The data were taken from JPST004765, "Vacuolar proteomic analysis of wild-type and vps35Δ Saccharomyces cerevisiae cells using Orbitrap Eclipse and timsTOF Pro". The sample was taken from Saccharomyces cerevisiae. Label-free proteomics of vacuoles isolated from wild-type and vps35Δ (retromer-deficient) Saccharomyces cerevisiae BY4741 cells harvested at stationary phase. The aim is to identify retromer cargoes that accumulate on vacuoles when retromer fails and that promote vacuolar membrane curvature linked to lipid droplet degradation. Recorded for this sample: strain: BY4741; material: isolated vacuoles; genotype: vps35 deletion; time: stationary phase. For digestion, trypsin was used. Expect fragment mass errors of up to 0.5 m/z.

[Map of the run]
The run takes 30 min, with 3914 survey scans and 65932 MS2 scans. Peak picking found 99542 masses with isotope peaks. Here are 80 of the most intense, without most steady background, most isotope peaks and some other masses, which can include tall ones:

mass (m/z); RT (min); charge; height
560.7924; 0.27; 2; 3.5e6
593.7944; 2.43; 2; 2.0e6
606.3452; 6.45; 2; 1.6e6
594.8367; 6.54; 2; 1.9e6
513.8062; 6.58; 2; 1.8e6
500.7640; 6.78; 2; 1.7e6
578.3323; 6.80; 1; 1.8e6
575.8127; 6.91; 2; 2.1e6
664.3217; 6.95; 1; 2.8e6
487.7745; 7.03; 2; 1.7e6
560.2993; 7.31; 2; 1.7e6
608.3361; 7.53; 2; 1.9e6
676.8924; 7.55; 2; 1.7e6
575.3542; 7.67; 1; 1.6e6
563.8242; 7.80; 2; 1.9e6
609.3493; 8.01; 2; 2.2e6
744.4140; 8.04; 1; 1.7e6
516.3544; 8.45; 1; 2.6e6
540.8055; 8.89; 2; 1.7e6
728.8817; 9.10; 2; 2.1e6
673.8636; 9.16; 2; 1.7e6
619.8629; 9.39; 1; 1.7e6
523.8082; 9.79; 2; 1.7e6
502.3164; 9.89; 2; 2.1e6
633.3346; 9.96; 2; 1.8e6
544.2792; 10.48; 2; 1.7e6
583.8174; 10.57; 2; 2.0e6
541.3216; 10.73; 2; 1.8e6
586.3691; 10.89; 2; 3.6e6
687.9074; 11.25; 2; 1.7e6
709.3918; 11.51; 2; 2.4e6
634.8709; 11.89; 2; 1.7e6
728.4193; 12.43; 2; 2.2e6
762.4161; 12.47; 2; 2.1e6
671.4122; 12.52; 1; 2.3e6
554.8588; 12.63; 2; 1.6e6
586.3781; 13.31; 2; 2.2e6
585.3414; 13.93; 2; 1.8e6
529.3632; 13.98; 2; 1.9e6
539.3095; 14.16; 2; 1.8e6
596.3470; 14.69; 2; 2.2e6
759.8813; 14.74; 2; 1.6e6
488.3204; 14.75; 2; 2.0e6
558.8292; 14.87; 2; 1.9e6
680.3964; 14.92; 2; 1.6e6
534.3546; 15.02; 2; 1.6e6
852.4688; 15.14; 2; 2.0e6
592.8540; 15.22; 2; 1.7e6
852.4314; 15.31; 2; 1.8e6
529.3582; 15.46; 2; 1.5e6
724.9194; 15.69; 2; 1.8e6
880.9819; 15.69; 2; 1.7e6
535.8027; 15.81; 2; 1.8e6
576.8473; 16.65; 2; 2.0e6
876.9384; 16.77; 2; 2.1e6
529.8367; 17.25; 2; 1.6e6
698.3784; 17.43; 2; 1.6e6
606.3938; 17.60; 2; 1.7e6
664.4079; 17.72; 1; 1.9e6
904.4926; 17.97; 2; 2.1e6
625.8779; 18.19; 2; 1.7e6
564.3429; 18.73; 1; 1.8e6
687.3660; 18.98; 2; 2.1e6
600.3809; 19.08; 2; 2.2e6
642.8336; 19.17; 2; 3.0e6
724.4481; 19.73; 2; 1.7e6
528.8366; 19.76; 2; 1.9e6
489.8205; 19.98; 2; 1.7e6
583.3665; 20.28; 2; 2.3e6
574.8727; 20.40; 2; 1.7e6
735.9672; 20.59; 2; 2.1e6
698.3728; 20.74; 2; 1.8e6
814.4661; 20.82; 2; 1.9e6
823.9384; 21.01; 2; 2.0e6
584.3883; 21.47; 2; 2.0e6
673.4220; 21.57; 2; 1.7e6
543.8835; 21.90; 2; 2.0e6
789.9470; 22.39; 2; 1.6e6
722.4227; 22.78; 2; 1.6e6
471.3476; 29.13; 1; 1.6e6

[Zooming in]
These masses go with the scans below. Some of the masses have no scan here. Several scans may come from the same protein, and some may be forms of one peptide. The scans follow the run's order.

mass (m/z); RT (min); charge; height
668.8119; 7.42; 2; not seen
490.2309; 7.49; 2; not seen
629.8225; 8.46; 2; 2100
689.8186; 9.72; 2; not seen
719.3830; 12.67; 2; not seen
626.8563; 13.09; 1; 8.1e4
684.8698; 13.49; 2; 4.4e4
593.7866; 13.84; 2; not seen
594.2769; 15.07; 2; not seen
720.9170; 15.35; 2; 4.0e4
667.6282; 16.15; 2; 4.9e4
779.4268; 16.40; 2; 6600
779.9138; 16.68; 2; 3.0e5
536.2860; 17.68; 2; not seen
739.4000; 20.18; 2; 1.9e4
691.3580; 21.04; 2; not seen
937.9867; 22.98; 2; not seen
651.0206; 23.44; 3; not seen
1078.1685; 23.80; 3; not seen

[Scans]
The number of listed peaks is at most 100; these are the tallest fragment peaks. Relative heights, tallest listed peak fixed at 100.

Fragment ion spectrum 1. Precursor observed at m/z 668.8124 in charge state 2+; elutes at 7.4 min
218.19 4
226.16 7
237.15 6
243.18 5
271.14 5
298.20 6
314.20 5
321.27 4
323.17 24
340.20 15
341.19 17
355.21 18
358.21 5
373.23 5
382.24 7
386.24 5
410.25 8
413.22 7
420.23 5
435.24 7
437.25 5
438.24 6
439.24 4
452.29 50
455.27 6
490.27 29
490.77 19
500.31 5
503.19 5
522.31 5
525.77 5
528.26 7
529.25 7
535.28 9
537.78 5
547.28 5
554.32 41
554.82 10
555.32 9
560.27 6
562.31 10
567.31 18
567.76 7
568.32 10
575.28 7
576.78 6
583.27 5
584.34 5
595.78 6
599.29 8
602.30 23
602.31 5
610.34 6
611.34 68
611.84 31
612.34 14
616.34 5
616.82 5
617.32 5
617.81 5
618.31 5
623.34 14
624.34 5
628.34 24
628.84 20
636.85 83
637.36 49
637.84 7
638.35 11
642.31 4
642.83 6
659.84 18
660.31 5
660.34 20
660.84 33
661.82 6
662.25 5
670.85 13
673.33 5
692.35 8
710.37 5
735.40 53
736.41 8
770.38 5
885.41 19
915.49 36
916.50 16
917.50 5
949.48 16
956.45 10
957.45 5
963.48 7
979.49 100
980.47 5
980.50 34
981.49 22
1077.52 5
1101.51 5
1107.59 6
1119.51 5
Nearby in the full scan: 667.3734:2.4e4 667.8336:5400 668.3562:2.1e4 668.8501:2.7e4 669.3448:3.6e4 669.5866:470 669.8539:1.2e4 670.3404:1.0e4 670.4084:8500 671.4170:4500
Fragment matches: 218.19 y2+; 452.29 y4+; 567.31 y5+; 638.35 y6+; 735.40 y7+; 979.49 y9+; 490.27 y9++; 1107.59 y10+; 554.32 y10++; 611.34 y11++; 358.21 b3+; 455.27 b4+; 602.30 b5+; 770.38 b7+; 885.41 b8+; 956.45 b9+; 1119.51 b10+; 435.24 y4-NH3+; 340.20 b3-H2O+; 341.19 b3-NH3+; 437.25 b4-H2O+; 438.24 b4-NH3+; 1101.51 b10-H2O+; 659.84 precursor-H2O++; 736.41 y7+ isotope; 957.45 b9+ isotope; 980.47 y9+ isotope
Putative peptide: DNKPM[+15.9949]PADAYAK
Certainty: 0.99
Source protein: NADPH-dependent 1-acyldihydroxyacetone phosphate reductase (AYR1, P40471)

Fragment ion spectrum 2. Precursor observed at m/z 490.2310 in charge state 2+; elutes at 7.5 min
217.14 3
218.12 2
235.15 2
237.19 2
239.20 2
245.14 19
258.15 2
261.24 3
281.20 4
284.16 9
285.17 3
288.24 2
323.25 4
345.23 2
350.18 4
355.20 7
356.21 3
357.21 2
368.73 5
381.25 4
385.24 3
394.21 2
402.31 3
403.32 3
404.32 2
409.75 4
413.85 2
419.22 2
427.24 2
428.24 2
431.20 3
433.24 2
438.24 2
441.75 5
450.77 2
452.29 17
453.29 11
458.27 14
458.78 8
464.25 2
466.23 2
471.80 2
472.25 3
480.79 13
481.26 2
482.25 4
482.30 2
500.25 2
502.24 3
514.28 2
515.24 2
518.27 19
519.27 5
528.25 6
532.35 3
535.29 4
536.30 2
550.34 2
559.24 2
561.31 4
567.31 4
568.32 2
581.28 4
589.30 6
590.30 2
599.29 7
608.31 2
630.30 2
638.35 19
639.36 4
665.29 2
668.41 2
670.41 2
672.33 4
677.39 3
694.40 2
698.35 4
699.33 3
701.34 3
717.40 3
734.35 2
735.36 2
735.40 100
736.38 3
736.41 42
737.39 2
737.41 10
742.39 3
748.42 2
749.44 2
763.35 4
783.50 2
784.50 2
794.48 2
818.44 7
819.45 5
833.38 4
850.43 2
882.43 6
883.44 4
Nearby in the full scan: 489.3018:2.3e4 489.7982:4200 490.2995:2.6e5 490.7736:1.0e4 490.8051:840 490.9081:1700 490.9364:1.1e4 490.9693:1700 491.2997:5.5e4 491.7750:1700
Against scan 1, this peptide measures about 357.16 Da lighter. The peaks in common include scan 1's y4+, y5+, y6+ and y7+. Shifted by that mass: scan 1's b5+ to 245.14 (b2+ here), b8+ to 528.25 (b5+ here), b9+ to 599.29 (b6+ here).
Fragment matches: 381.25 y3+; 452.29 y4+; 567.31 y5+; 284.16 y5++; 638.35 y6+; 735.40 y7+; 882.43 y8+; 245.14 b2+; 528.25 b5+; 599.29 b6+; 833.38 b8+; 717.40 y7-H2O+; 581.28 b6-H2O+; 217.14 a2+; 639.36 y6+ isotope; 736.38 y7+ isotope; 883.44 y8+ isotope
Putative peptide: PM[+15.9949]PADAYAK
Certainty: 0.99
Source protein: NADPH-dependent 1-acyldihydroxyacetone phosphate reductase (AYR1, P40471)

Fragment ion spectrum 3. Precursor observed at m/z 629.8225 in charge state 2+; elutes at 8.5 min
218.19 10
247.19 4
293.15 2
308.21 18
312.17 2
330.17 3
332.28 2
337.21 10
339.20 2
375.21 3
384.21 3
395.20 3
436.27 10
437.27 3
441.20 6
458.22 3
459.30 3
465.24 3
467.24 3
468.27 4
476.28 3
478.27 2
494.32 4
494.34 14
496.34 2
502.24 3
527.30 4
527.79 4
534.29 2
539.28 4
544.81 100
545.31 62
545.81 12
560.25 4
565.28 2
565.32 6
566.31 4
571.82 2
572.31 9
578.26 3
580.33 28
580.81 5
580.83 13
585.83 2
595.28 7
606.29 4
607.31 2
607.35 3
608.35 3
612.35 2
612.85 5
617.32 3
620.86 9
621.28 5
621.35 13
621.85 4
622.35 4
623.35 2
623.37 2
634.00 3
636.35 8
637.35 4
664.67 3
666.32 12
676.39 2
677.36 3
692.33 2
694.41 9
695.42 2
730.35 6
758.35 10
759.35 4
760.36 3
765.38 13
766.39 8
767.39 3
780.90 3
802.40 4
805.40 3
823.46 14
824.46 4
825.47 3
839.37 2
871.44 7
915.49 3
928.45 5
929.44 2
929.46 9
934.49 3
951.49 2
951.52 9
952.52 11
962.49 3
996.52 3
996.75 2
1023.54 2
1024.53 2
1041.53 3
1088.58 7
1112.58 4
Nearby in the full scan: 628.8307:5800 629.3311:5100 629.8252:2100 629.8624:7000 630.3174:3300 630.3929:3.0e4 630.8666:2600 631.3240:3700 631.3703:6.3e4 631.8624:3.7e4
Fragment matches: 218.19 y2+; 494.34 y4+; 694.41 y6+; 823.46 y7+; 951.52 y8+; 1088.58 y9+; 544.81 y9++; 580.33 y10++; 308.21 b3+; 436.27 b4+; 565.32 b5+; 636.35 b6+; 765.38 b7+; 928.45 b8+; 1041.53 b9+; 1112.58 b10+; 676.39 y6-H2O+; 677.36 y6-NH3+; 805.40 y7-H2O+; 934.49 y8-NH3+; 1023.54 b9-H2O+; 620.86 precursor-H2O++; 437.27 b4+ isotope; 637.35 b6+ isotope; 695.42 y6+ isotope; 766.39 b7+ isotope; 824.46 y7+ isotope; 929.44 b8+ isotope
Putative peptide: VAHQEAEYLAK
Certainty: 0.99
Source protein: Rotenone-insensitive NADH-ubiquinone oxidoreductase, mitochondrial (NDI1, P32340)

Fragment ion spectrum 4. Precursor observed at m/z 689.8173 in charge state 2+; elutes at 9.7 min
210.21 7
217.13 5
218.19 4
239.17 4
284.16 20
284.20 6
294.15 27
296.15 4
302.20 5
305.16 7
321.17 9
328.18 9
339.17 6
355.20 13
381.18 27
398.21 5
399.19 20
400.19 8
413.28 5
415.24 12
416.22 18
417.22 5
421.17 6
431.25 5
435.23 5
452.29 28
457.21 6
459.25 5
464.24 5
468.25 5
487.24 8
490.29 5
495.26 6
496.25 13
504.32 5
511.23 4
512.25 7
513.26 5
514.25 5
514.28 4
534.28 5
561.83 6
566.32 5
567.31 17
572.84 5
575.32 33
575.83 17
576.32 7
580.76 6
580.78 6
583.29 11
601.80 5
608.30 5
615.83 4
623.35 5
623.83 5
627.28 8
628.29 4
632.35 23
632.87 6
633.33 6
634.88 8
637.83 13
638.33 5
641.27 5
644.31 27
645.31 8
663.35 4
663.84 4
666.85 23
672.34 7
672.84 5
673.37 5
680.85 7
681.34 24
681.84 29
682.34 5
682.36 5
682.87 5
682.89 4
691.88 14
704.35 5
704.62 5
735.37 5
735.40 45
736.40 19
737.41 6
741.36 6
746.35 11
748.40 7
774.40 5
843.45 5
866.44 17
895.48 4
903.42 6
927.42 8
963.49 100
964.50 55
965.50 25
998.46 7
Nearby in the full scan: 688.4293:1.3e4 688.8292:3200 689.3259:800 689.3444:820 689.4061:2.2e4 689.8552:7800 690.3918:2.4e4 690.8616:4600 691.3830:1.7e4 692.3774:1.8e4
Relative to scan 1, this peptide measures about 42.01 Da heavier. Recurring here: that scan's y2+, y4+, y5+, y6+ and y7+. Moved by the same mass, divided by the ion's charge: scan 1's b5+ to 644.31, b8+ to 927.42, b9+ to 998.46, y10++ to 575.32, y11++ to 632.35.
Fragment matches: 218.19 y2+; 381.18 y3+; 452.29 y4+; 567.31 y5+; 638.33 y6+; 735.40 y7+; 866.44 y8+; 963.49 y9+; 575.32 y10++; 632.35 y11++; 416.22 b3+; 644.31 b5+; 741.36 b6+; 927.42 b8+; 998.46 b9+; 435.23 y4-NH3+; 398.21 b3-H2O+; 399.19 b3-NH3+; 495.26 b4-H2O+; 496.25 b4-NH3+; 627.28 b5-NH3+; 417.22 b3+ isotope; 645.31 b5+ isotope; 736.40 y7+ isotope; 964.50 y9+ isotope
Putative peptide: DNK[+58.0055]PMPADAYAK
Certainty: 0.75
Next best: something else (0.25)
Source protein: NADPH-dependent 1-acyldihydroxyacetone phosphate reductase (AYR1, P40471), if the peptide is right

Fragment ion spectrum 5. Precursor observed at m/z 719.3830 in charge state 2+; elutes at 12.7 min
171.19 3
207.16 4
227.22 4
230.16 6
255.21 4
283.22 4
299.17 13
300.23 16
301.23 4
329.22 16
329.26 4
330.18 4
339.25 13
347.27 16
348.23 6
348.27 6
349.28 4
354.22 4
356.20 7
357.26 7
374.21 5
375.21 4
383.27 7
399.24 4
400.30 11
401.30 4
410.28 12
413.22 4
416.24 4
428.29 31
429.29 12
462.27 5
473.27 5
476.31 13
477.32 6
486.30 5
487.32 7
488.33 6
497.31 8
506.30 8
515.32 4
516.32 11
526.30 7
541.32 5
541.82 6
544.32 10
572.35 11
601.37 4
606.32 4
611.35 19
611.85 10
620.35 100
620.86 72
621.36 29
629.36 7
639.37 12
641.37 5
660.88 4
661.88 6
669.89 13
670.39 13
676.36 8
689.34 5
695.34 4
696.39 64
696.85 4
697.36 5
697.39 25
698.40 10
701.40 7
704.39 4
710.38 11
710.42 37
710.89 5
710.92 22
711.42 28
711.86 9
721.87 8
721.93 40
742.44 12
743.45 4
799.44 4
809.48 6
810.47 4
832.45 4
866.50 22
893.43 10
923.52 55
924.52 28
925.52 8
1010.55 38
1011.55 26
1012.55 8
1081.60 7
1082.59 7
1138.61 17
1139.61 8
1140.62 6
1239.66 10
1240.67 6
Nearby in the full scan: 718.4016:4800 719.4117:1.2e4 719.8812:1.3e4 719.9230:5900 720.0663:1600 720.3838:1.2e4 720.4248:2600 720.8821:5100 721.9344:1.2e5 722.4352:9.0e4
Fragment matches: 347.27 y3+; 476.31 y4+; 639.37 y5+; 696.39 y6+; 809.48 y7+; 866.50 y8+; 923.52 y9+; 462.27 y9++; 1010.55 y10+; 1081.60 y11+; 541.32 y11++; 1138.61 y12+; 1239.66 y13+; 620.35 y13++; 669.89 y14++; 300.23 b3+; 357.26 b4+; 428.29 b5+; 515.32 b6+; 572.35 b7+; 629.36 b8+; 742.44 b9+; 799.44 b10+; 230.16 y2-H2O+; 339.25 b4-H2O+; 410.28 b5-H2O+; 497.31 b6-H2O+; 611.35 b8-H2O+; 171.19 a2+; 400.30 a5+; 487.32 a6+; 544.32 a7+; 601.37 a8+; 329.22 a4+ or y3-H2O+; 710.42 precursor-H2O++; 429.29 b5+ isotope; 477.32 y4+ isotope; 743.45 b9+ isotope; 924.52 y9+ isotope; 1011.55 y10+ isotope; 1139.61 y12+ isotope; 1240.67 y13+ isotope
Putative peptide: VVTGASGGIGYEVTK
Certainty: 0.99
Source protein: NADPH-dependent 1-acyldihydroxyacetone phosphate reductase (AYR1, P40471)

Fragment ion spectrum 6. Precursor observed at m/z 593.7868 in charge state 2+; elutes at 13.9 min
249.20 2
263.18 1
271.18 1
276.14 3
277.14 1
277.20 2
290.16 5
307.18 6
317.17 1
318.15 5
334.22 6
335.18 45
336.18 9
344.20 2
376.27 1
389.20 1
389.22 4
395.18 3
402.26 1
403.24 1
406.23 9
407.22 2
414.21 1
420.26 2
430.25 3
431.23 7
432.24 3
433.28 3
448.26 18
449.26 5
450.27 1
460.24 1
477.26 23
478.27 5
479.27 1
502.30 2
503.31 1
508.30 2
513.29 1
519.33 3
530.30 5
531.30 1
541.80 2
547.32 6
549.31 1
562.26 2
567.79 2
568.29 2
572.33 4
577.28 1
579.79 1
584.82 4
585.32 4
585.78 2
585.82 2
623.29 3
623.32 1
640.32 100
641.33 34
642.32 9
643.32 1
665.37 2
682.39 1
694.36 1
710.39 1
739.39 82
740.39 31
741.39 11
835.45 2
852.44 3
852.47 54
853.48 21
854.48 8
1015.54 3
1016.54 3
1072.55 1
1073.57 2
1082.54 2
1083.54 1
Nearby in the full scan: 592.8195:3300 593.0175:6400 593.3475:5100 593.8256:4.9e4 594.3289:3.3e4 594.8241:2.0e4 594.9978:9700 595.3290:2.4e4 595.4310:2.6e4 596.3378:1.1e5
Fragment matches: 406.23 y3+; 477.26 y4+; 640.32 y5+; 739.39 y6+; 852.47 y7+; 1015.54 y8+; 508.30 y8++; 335.18 b3+; 448.26 b4+; 547.32 b5+; 389.22 y3-NH3+; 623.29 y5-NH3+; 318.15 b3-NH3+; 430.25 b4-H2O+; 431.23 b4-NH3+; 530.30 b5-NH3+; 307.18 a3+; 420.26 a4+; 519.33 a5+; 584.82 precursor-H2O++; 407.22 y3+ isotope; 449.26 b4+ isotope; 478.27 y4+ isotope; 531.30 b5-NH3+ isotope; 641.33 y5+ isotope; 740.39 y6+ isotope; 853.48 y7+ isotope
Putative peptide: NGYLVYAC[+57.0215]AR
Certainty: 0.99
Source protein: NADPH-dependent 1-acyldihydroxyacetone phosphate reductase (AYR1, P40471)

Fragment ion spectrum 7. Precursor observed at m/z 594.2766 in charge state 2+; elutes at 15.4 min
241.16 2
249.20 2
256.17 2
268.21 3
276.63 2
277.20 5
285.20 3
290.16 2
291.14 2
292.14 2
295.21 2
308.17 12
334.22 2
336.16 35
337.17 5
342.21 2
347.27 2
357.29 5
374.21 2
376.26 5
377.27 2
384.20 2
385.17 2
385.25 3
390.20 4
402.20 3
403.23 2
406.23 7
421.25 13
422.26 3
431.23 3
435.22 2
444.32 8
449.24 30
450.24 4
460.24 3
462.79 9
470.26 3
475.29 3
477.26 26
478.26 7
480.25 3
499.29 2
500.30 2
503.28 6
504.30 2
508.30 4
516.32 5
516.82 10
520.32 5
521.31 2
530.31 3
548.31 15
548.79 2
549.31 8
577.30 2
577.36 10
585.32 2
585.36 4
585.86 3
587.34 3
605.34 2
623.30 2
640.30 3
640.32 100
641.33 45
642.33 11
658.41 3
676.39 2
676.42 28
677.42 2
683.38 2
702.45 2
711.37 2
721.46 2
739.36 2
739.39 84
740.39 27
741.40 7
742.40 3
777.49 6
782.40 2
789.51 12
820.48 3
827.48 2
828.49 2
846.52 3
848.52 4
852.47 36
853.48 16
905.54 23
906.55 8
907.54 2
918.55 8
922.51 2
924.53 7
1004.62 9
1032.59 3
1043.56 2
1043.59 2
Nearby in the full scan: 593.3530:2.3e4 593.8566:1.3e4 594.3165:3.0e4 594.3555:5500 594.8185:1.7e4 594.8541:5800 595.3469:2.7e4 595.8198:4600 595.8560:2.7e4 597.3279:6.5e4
Compared with scan 6, the neutral mass is about 0.98 Da heavier. Recurring here: that scan's y3+, y4+, y5+, y6+, y7+ and y8++.
Fragment matches: 406.23 y3+; 477.26 y4+; 640.32 y5+; 739.39 y6+; 852.47 y7+; 508.30 y8++; 336.16 b3+; 449.24 b4+; 548.31 b5+; 711.37 b6+; 782.40 b7+; 460.24 y4-NH3+; 431.23 b4-H2O+; 530.31 b5-H2O+; 308.17 a3+; 421.25 a4+; 520.32 a5+; 683.38 a6+; 450.24 b4+ isotope; 478.26 y4+ isotope; 641.33 y5+ isotope; 740.39 y6+ isotope; 853.48 y7+ isotope
Putative peptide: N[+0.9840]GYLVYAC[+57.0215]AR
Certainty: 0.98
Source protein: NADPH-dependent 1-acyldihydroxyacetone phosphate reductase (AYR1, P40471)

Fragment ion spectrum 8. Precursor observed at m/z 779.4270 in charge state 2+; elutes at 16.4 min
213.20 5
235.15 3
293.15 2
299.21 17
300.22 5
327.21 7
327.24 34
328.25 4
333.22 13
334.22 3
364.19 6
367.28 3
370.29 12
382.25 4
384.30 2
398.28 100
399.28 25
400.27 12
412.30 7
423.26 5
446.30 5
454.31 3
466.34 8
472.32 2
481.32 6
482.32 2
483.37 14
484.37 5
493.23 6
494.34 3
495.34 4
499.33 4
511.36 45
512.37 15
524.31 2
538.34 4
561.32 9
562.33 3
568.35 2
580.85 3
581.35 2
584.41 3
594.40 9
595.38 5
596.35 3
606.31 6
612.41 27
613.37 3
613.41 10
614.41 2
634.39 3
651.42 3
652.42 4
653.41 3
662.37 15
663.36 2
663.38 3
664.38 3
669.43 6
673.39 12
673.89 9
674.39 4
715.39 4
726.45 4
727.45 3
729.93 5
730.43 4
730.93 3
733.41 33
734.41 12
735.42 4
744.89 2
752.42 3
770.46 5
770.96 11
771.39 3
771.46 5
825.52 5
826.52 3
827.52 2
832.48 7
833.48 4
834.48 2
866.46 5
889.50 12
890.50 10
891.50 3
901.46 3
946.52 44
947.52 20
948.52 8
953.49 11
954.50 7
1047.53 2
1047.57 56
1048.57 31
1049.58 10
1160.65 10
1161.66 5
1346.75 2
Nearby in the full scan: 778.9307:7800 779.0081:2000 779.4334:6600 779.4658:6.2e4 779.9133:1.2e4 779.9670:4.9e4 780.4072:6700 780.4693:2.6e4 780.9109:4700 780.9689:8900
Fragment matches: 333.22 y3+; 446.30 y4+; 561.32 y5+; 662.37 y6+; 733.41 y7+; 832.48 y8+; 889.50 y9+; 946.52 y10+; 1047.57 y11+; 524.31 y11++; 1160.65 y12+; 580.85 y12++; 673.39 y14++; 729.93 y15++; 213.20 b2+; 327.24 b3+; 398.28 b4+; 511.36 b5+; 612.41 b6+; 669.43 b7+; 726.45 b8+; 825.52 b9+; 715.39 y7-H2O+; 594.40 b6-H2O+; 651.42 b7-H2O+; 652.42 b7-NH3+; 299.21 a3+; 370.29 a4+; 483.37 a5+; 584.41 a6+; 399.28 b4+ isotope; 512.37 b5+ isotope; 562.33 y5+ isotope; 613.37 b6+ isotope; 663.36 y6+ isotope; 734.41 y7+ isotope; 826.52 b9+ isotope; 833.48 y8+ isotope; 947.52 y10+ isotope; 1048.57 y11+ isotope; 1161.66 y12+ isotope
Putative peptide: VINAITGGVATDIADK
Certainty: 0.99
Source protein: NADPH-dependent 1-acyldihydroxyacetone phosphate reductase (AYR1, P40471)

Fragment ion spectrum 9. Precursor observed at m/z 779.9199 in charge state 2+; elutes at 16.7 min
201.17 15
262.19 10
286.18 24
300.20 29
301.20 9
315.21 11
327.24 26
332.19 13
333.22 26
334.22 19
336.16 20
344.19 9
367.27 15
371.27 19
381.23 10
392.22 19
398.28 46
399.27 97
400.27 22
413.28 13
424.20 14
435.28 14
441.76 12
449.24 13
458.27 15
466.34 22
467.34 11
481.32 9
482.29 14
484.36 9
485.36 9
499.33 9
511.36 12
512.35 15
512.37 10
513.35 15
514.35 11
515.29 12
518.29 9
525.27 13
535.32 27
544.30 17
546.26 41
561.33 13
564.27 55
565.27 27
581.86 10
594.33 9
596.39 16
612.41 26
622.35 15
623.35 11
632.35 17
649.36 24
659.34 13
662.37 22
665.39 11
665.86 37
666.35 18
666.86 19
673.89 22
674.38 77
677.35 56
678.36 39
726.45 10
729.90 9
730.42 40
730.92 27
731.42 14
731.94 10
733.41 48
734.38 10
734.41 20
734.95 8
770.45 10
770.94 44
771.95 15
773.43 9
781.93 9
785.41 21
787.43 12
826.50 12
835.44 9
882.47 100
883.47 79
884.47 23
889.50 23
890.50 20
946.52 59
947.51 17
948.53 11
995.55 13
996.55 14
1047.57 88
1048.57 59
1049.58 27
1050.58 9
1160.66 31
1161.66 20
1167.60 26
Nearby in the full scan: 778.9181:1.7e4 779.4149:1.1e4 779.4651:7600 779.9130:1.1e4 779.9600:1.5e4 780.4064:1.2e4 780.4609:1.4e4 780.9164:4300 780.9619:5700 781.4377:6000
Fragment matches: 262.19 y2+; 333.22 y3+; 561.33 y5+; 662.37 y6+; 733.41 y7+; 889.50 y9+; 946.52 y10+; 1047.57 y11+; 1160.66 y12+; 673.89 y14++; 730.42 y15++; 399.27 b4+; 512.35 b5+; 826.50 b9+; 315.21 y3-H2O+; 544.30 y5-NH3+; 381.23 b4-H2O+; 596.39 b6-NH3+; 300.20 a3+; 371.27 a4+; 484.36 a5+; 770.94 precursor-H2O++; 400.27 b4+ isotope; 734.38 y7+ isotope; 947.51 y10+ isotope; 1048.57 y11+ isotope; 1161.66 y12+ isotope
Putative peptide: VIN[+0.9840]AITGGVATDIADK
Certainty: 0.25
Next best: VINAITGGVATDIADK at M+1 (0.05); something else (0.70)
The 1 Da shift has two readings: isotope or deamidation.
Source protein: NADPH-dependent 1-acyldihydroxyacetone phosphate reductase (AYR1, P40471), if the peptide is right

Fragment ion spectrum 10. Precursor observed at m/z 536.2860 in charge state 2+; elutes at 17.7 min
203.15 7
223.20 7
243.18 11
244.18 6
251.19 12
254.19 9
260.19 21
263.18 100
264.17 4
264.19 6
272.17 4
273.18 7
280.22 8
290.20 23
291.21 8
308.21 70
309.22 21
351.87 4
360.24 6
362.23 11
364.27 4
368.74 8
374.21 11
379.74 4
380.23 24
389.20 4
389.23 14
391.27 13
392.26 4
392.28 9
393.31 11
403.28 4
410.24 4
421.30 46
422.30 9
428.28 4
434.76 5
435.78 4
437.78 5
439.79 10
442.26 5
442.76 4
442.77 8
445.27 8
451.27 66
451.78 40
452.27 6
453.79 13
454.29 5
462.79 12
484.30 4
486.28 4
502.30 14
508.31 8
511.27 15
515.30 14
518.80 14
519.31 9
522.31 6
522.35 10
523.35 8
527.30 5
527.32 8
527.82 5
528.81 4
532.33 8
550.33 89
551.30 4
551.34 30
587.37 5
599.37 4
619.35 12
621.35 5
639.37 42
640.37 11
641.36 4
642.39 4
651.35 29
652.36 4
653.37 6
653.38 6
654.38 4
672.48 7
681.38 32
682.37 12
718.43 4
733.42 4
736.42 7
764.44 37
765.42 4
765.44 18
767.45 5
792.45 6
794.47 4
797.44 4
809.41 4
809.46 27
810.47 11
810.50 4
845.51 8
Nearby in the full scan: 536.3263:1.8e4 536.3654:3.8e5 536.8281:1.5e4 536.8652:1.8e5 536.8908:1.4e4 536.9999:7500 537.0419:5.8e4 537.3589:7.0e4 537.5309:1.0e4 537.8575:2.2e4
Fragment matches: 263.18 y2+; 391.27 y3+; 522.35 y4+; 651.35 y5+; 764.44 y6+; 451.27 y7++; 308.21 b3+; 421.30 b4+; 550.33 b5+; 681.38 b6+; 809.46 b7+; 290.20 b3-H2O+; 403.28 b4-H2O+; 532.33 b5-H2O+; 792.45 b7-NH3+; 280.22 a3+; 393.31 a4+; 527.32 precursor-H2O++; 392.26 y3+ isotope; 422.30 b4+ isotope; 551.30 b5+ isotope; 652.36 y5+ isotope; 682.37 b6+ isotope; 765.42 y6+ isotope; 810.47 b7+ isotope
Putative peptide: GLHLEMKPF
Certainty: 0.99
Source protein: NADPH-dependent 1-acyldihydroxyacetone phosphate reductase (AYR1, P40471)

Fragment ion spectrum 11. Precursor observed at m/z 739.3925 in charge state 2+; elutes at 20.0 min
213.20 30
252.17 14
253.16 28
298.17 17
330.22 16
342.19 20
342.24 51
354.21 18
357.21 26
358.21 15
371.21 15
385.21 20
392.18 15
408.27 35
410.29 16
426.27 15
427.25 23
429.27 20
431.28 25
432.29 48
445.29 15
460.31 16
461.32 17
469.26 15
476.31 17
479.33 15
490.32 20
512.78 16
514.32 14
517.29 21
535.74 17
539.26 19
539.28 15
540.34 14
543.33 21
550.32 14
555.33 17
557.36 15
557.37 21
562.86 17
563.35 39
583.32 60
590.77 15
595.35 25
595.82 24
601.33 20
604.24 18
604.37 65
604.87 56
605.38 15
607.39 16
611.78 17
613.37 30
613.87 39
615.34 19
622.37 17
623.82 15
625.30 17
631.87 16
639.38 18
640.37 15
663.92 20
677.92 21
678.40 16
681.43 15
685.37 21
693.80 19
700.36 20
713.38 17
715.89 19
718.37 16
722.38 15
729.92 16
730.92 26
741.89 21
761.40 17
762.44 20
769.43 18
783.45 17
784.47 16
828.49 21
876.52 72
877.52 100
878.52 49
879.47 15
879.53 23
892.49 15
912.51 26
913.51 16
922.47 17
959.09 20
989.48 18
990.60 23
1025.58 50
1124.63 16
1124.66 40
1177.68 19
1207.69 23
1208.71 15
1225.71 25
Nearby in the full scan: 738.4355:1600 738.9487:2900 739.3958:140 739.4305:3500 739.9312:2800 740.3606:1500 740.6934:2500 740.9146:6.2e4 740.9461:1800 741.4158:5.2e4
Fragment matches: 253.16 y2+; 354.21 y3+; 342.24 b3+; 429.27 b4+; 557.37 b5+; 783.45 b7+; 912.51 b8+; 1025.58 b9+; 1124.66 b10+; 1225.71 b11+; 613.37 b11++; 539.26 b5-H2O+; 1207.69 b11-H2O+; 913.51 b8+ isotope
Putative peptide: LDISKPEEIVTFS
Certainty: 0.99
Source protein: NADPH-dependent 1-acyldihydroxyacetone phosphate reductase (AYR1, P40471)

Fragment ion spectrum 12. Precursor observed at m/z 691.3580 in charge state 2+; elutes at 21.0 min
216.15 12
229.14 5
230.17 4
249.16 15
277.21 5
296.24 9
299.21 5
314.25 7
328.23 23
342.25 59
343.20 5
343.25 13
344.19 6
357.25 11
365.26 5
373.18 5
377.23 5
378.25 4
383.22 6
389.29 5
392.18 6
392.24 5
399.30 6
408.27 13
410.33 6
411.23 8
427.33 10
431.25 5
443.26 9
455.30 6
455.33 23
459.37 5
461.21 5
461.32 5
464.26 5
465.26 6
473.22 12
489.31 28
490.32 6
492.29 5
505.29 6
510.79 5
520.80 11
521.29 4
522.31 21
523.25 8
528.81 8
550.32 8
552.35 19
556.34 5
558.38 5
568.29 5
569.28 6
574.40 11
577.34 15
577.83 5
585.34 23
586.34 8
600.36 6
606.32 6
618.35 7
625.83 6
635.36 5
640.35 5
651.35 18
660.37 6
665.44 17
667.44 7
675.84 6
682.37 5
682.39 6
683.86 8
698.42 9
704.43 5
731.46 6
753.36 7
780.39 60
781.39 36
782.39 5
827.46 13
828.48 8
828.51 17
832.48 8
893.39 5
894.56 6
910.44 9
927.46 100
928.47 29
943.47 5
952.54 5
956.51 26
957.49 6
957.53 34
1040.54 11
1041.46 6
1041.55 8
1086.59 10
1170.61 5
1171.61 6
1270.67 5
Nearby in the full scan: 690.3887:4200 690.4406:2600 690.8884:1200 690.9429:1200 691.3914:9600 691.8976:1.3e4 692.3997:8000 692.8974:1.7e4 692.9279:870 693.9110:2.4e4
Fragment matches: 408.27 y3+; 522.31 y4+; 651.35 y5+; 780.39 y6+; 927.46 y7+; 464.26 y7++; 1040.54 y8+; 520.80 y8++; 577.34 y9++; 229.14 b2+; 342.25 b3+; 455.33 b4+; 731.46 b6+; 277.21 y2-NH3+; 505.29 y4-NH3+; 910.44 y7-NH3+; 956.51 b8-H2O+; 957.53 b8-NH3+; 314.25 a3+; 427.33 a4+; 574.40 a5+; 832.48 a7+; 682.39 precursor-H2O++; 523.25 y4+ isotope; 781.39 y6+ isotope; 928.47 y7+ isotope; 1041.46 y8+ isotope
Putative peptide: IDLLFEENNFK
Certainty: 0.90
Source protein: Rotenone-insensitive NADH-ubiquinone oxidoreductase, mitochondrial (NDI1, P32340)

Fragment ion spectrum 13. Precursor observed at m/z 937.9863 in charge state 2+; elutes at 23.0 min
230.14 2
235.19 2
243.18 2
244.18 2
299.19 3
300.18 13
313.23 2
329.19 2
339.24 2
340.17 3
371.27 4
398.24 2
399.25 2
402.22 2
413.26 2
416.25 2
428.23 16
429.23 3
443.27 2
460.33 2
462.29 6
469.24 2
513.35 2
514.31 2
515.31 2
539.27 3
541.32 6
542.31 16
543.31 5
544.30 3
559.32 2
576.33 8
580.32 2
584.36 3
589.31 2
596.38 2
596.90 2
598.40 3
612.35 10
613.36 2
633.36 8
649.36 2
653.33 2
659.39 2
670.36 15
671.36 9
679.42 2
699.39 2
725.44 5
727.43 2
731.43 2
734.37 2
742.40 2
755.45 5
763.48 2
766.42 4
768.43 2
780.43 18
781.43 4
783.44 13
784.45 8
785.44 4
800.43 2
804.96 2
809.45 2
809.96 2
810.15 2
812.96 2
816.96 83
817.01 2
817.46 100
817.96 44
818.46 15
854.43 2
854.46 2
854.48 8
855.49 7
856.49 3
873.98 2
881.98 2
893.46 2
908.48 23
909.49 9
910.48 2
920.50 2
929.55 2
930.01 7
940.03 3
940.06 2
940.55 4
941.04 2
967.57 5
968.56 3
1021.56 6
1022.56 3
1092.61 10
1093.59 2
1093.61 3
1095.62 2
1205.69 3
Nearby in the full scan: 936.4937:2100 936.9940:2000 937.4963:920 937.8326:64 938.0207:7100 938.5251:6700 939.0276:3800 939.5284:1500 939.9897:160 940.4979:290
Fragment matches: 462.29 y4+; 576.33 y5+; 633.36 y6+; 780.43 y7+; 908.48 y8+; 1021.56 y9+; 1092.61 y10+; 1205.69 y11+; 768.43 y14++; 816.96 y15++; 340.17 b3+; 542.31 b5+; 670.36 b6+; 783.44 b7+; 854.48 b8+; 967.57 b9+; 763.48 y7-NH3+; 653.33 b6-NH3+; 766.42 b7-NH3+; 443.27 a4+; 514.31 a5+; 755.45 a7+; 543.31 b5+ isotope; 781.43 y7+ isotope; 784.45 b7+ isotope; 909.49 y8+ isotope; 968.56 b9+ isotope; 1022.56 y9+ isotope; 1093.59 y10+ isotope
Putative peptide: LEPMAQLAIQFGNDSIK
Certainty: 0.99
Source protein: NADPH-dependent 1-acyldihydroxyacetone phosphate reductase (AYR1, P40471)

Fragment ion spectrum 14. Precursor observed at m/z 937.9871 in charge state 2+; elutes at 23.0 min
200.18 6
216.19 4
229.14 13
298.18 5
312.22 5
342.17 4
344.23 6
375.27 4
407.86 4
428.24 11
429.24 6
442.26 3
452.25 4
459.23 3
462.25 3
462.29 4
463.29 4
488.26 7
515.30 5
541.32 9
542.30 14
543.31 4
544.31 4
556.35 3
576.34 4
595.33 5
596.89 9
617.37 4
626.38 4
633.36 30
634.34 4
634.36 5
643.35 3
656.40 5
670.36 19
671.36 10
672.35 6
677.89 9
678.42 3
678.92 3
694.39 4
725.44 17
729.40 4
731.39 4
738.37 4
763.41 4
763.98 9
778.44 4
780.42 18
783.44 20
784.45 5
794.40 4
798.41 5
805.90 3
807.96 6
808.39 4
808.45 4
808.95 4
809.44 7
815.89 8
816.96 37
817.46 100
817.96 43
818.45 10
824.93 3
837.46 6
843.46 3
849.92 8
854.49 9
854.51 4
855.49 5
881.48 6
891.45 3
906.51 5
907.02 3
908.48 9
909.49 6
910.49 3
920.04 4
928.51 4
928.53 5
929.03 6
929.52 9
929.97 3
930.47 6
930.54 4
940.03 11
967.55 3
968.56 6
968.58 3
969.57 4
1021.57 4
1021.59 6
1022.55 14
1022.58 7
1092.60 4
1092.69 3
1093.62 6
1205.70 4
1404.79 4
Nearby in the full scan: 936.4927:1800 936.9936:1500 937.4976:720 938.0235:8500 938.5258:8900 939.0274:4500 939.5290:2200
Same precursor as scan 13 and at about the same time. Recurring here: scan 13's y5+, y6+, y7+, y8+, y9+, y10+, y11+ and y15++.
Fragment matches: 462.29 y4+; 576.34 y5+; 633.36 y6+; 780.42 y7+; 908.48 y8+; 1021.59 y9+; 1092.60 y10+; 1205.70 y11+; 1404.79 y13+; 816.96 y15++; 881.48 y16++; 542.30 b5+; 670.36 b6+; 783.44 b7+; 854.49 b8+; 967.55 b9+; 763.41 y7-NH3+; 891.45 y8-NH3+; 837.46 b8-NH3+; 312.22 a3+; 543.31 b5+ isotope; 634.34 y6+ isotope; 671.36 b6+ isotope; 784.45 b7+ isotope; 909.49 y8+ isotope
Putative peptide: LEPMAQLAIQFGNDSIK
Certainty: 0.99
Source protein: NADPH-dependent 1-acyldihydroxyacetone phosphate reductase (AYR1, P40471)

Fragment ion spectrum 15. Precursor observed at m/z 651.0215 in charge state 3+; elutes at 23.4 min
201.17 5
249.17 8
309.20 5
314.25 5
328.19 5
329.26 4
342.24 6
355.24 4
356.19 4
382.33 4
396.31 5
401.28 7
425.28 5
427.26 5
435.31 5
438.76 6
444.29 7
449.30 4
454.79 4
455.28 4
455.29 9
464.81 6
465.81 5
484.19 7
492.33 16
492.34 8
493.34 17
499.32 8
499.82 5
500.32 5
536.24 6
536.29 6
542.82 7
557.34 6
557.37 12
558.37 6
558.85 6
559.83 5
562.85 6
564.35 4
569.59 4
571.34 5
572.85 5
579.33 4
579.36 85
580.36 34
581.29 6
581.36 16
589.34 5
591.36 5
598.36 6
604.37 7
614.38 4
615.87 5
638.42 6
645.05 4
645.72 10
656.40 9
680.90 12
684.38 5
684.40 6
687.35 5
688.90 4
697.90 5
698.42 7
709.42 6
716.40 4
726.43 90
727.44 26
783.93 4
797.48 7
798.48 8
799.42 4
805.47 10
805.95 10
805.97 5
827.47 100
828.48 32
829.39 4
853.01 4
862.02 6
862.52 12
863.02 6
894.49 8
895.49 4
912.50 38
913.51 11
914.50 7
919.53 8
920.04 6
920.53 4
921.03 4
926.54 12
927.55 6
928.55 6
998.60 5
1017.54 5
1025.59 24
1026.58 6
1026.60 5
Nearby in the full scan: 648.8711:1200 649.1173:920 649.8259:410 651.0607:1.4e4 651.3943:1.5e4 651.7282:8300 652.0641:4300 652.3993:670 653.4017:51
Against scan 11, this peptide measures about 473.27 Da heavier. Recurring here: that scan's b3+, b5+, b8+ and b9+. Shifted by that mass: that scan's y2+ to 726.43 (y6+ here), y3+ to 827.47 (y7+ here).
Fragment matches: 435.31 y3+; 492.33 y4+; 579.36 y5+; 726.43 y6+; 827.47 y7+; 926.54 y8+; 697.90 y12++; 805.47 y14++; 862.02 y15++; 919.53 y16++; 342.24 b3+; 557.37 b5+; 912.50 b8+; 1025.59 b9+; 894.49 b8-H2O+; 201.17 a2+; 314.25 a3+; 580.36 y5+ isotope; 727.44 y6+ isotope; 828.48 y7+ isotope; 913.51 b8+ isotope; 927.55 y8+ isotope; 1026.58 b9+ isotope
Putative peptide: LDISKPEEIVTFSGFLR
Certainty: 0.99
Source protein: NADPH-dependent 1-acyldihydroxyacetone phosphate reductase (AYR1, P40471)

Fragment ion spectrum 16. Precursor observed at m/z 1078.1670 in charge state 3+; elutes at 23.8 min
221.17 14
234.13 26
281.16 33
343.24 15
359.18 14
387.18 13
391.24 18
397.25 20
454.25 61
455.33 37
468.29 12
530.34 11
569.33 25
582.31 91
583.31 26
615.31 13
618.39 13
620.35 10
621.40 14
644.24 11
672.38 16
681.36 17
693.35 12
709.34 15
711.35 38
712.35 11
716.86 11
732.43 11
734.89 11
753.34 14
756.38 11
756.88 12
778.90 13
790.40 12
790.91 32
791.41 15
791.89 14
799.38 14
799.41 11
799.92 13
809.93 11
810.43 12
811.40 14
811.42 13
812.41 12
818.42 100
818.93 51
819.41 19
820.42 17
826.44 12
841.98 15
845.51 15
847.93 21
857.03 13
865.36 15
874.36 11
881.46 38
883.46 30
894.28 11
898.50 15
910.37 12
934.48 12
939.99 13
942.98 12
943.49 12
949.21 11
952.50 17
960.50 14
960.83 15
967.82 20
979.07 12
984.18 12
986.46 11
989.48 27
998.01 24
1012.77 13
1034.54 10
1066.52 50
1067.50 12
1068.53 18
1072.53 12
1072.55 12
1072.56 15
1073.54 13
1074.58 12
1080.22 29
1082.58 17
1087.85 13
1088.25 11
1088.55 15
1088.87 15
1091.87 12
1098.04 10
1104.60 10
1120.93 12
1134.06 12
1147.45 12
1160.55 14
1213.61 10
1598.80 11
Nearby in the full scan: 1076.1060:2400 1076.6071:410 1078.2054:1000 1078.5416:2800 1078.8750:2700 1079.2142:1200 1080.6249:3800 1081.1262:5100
Fragment matches: 454.25 y3+; 582.31 y4+; 711.35 y5+; 810.43 y6+; 881.46 y7+; 952.50 y8+; 1067.50 y9+; 620.35 y11++; 818.42 y15++; 618.39 b5+; 732.43 b6+; 799.38 b14++; 847.93 b15++; 883.46 b16++; 939.99 b17++; 693.35 y5-H2O+; 934.48 y8-H2O+; 790.40 b14-H2O++; 1072.53 precursor-H2O+++; 583.31 y4+ isotope; 712.35 y5+ isotope
Putative peptide: LDLLYNNAGQSC[+57.0215]TFPALDATDAAVEQC[+57.0215]FK
Certainty: 0.90
Source protein: NADPH-dependent 1-acyldihydroxyacetone phosphate reductase (AYR1, P40471)

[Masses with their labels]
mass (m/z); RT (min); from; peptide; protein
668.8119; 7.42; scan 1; DNKPM[+15.9949]PADAYAK; AYR1
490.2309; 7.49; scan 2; PM[+15.9949]PADAYAK; AYR1
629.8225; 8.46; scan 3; VAHQEAEYLAK; NDI1
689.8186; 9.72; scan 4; DNK[+58.0055]PMPADAYAK (uncertain); AYR1, if the peptide is right
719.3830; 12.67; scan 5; VVTGASGGIGYEVTK; AYR1
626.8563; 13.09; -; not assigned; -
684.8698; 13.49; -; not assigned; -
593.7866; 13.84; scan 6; NGYLVYAC[+57.0215]AR; AYR1
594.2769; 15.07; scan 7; N[+0.9840]GYLVYAC[+57.0215]AR; AYR1
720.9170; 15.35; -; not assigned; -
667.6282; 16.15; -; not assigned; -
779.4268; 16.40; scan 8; VINAITGGVATDIADK; AYR1
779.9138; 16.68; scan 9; VIN[+0.9840]AITGGVATDIADK (only a guess); AYR1, if the peptide is right
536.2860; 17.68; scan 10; GLHLEMKPF; AYR1
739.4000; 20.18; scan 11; LDISKPEEIVTFS; AYR1
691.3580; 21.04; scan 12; IDLLFEENNFK; NDI1
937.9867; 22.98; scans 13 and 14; LEPMAQLAIQFGNDSIK; AYR1
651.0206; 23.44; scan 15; LDISKPEEIVTFSGFLR; AYR1
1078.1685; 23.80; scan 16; LDLLYNNAGQSC[+57.0215]TFPALDATDAAVEQC[+57.0215]FK; AYR1

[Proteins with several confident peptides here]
- Scans 1, 2, 5, 6, 7, 8, 10, 11, 13, 14, 15 and 16: 10 peptides of NADPH-dependent 1-acyldihydroxyacetone phosphate reductase (AYR1, P40471). These scans cover residues 13-27, 32-41, 43-59, 63-79, 87-115, 170-178, 182-197 and 224-235 of its 297 residues. Scans 4 and 9 may belong here too.
- Scans 3 and 12: 2 peptides of Rotenone-insensitive NADH-ubiquinone oxidoreductase, mitochondrial (NDI1, P32340). These scans cover residues 395-405 and 427-437 of its 513 residues.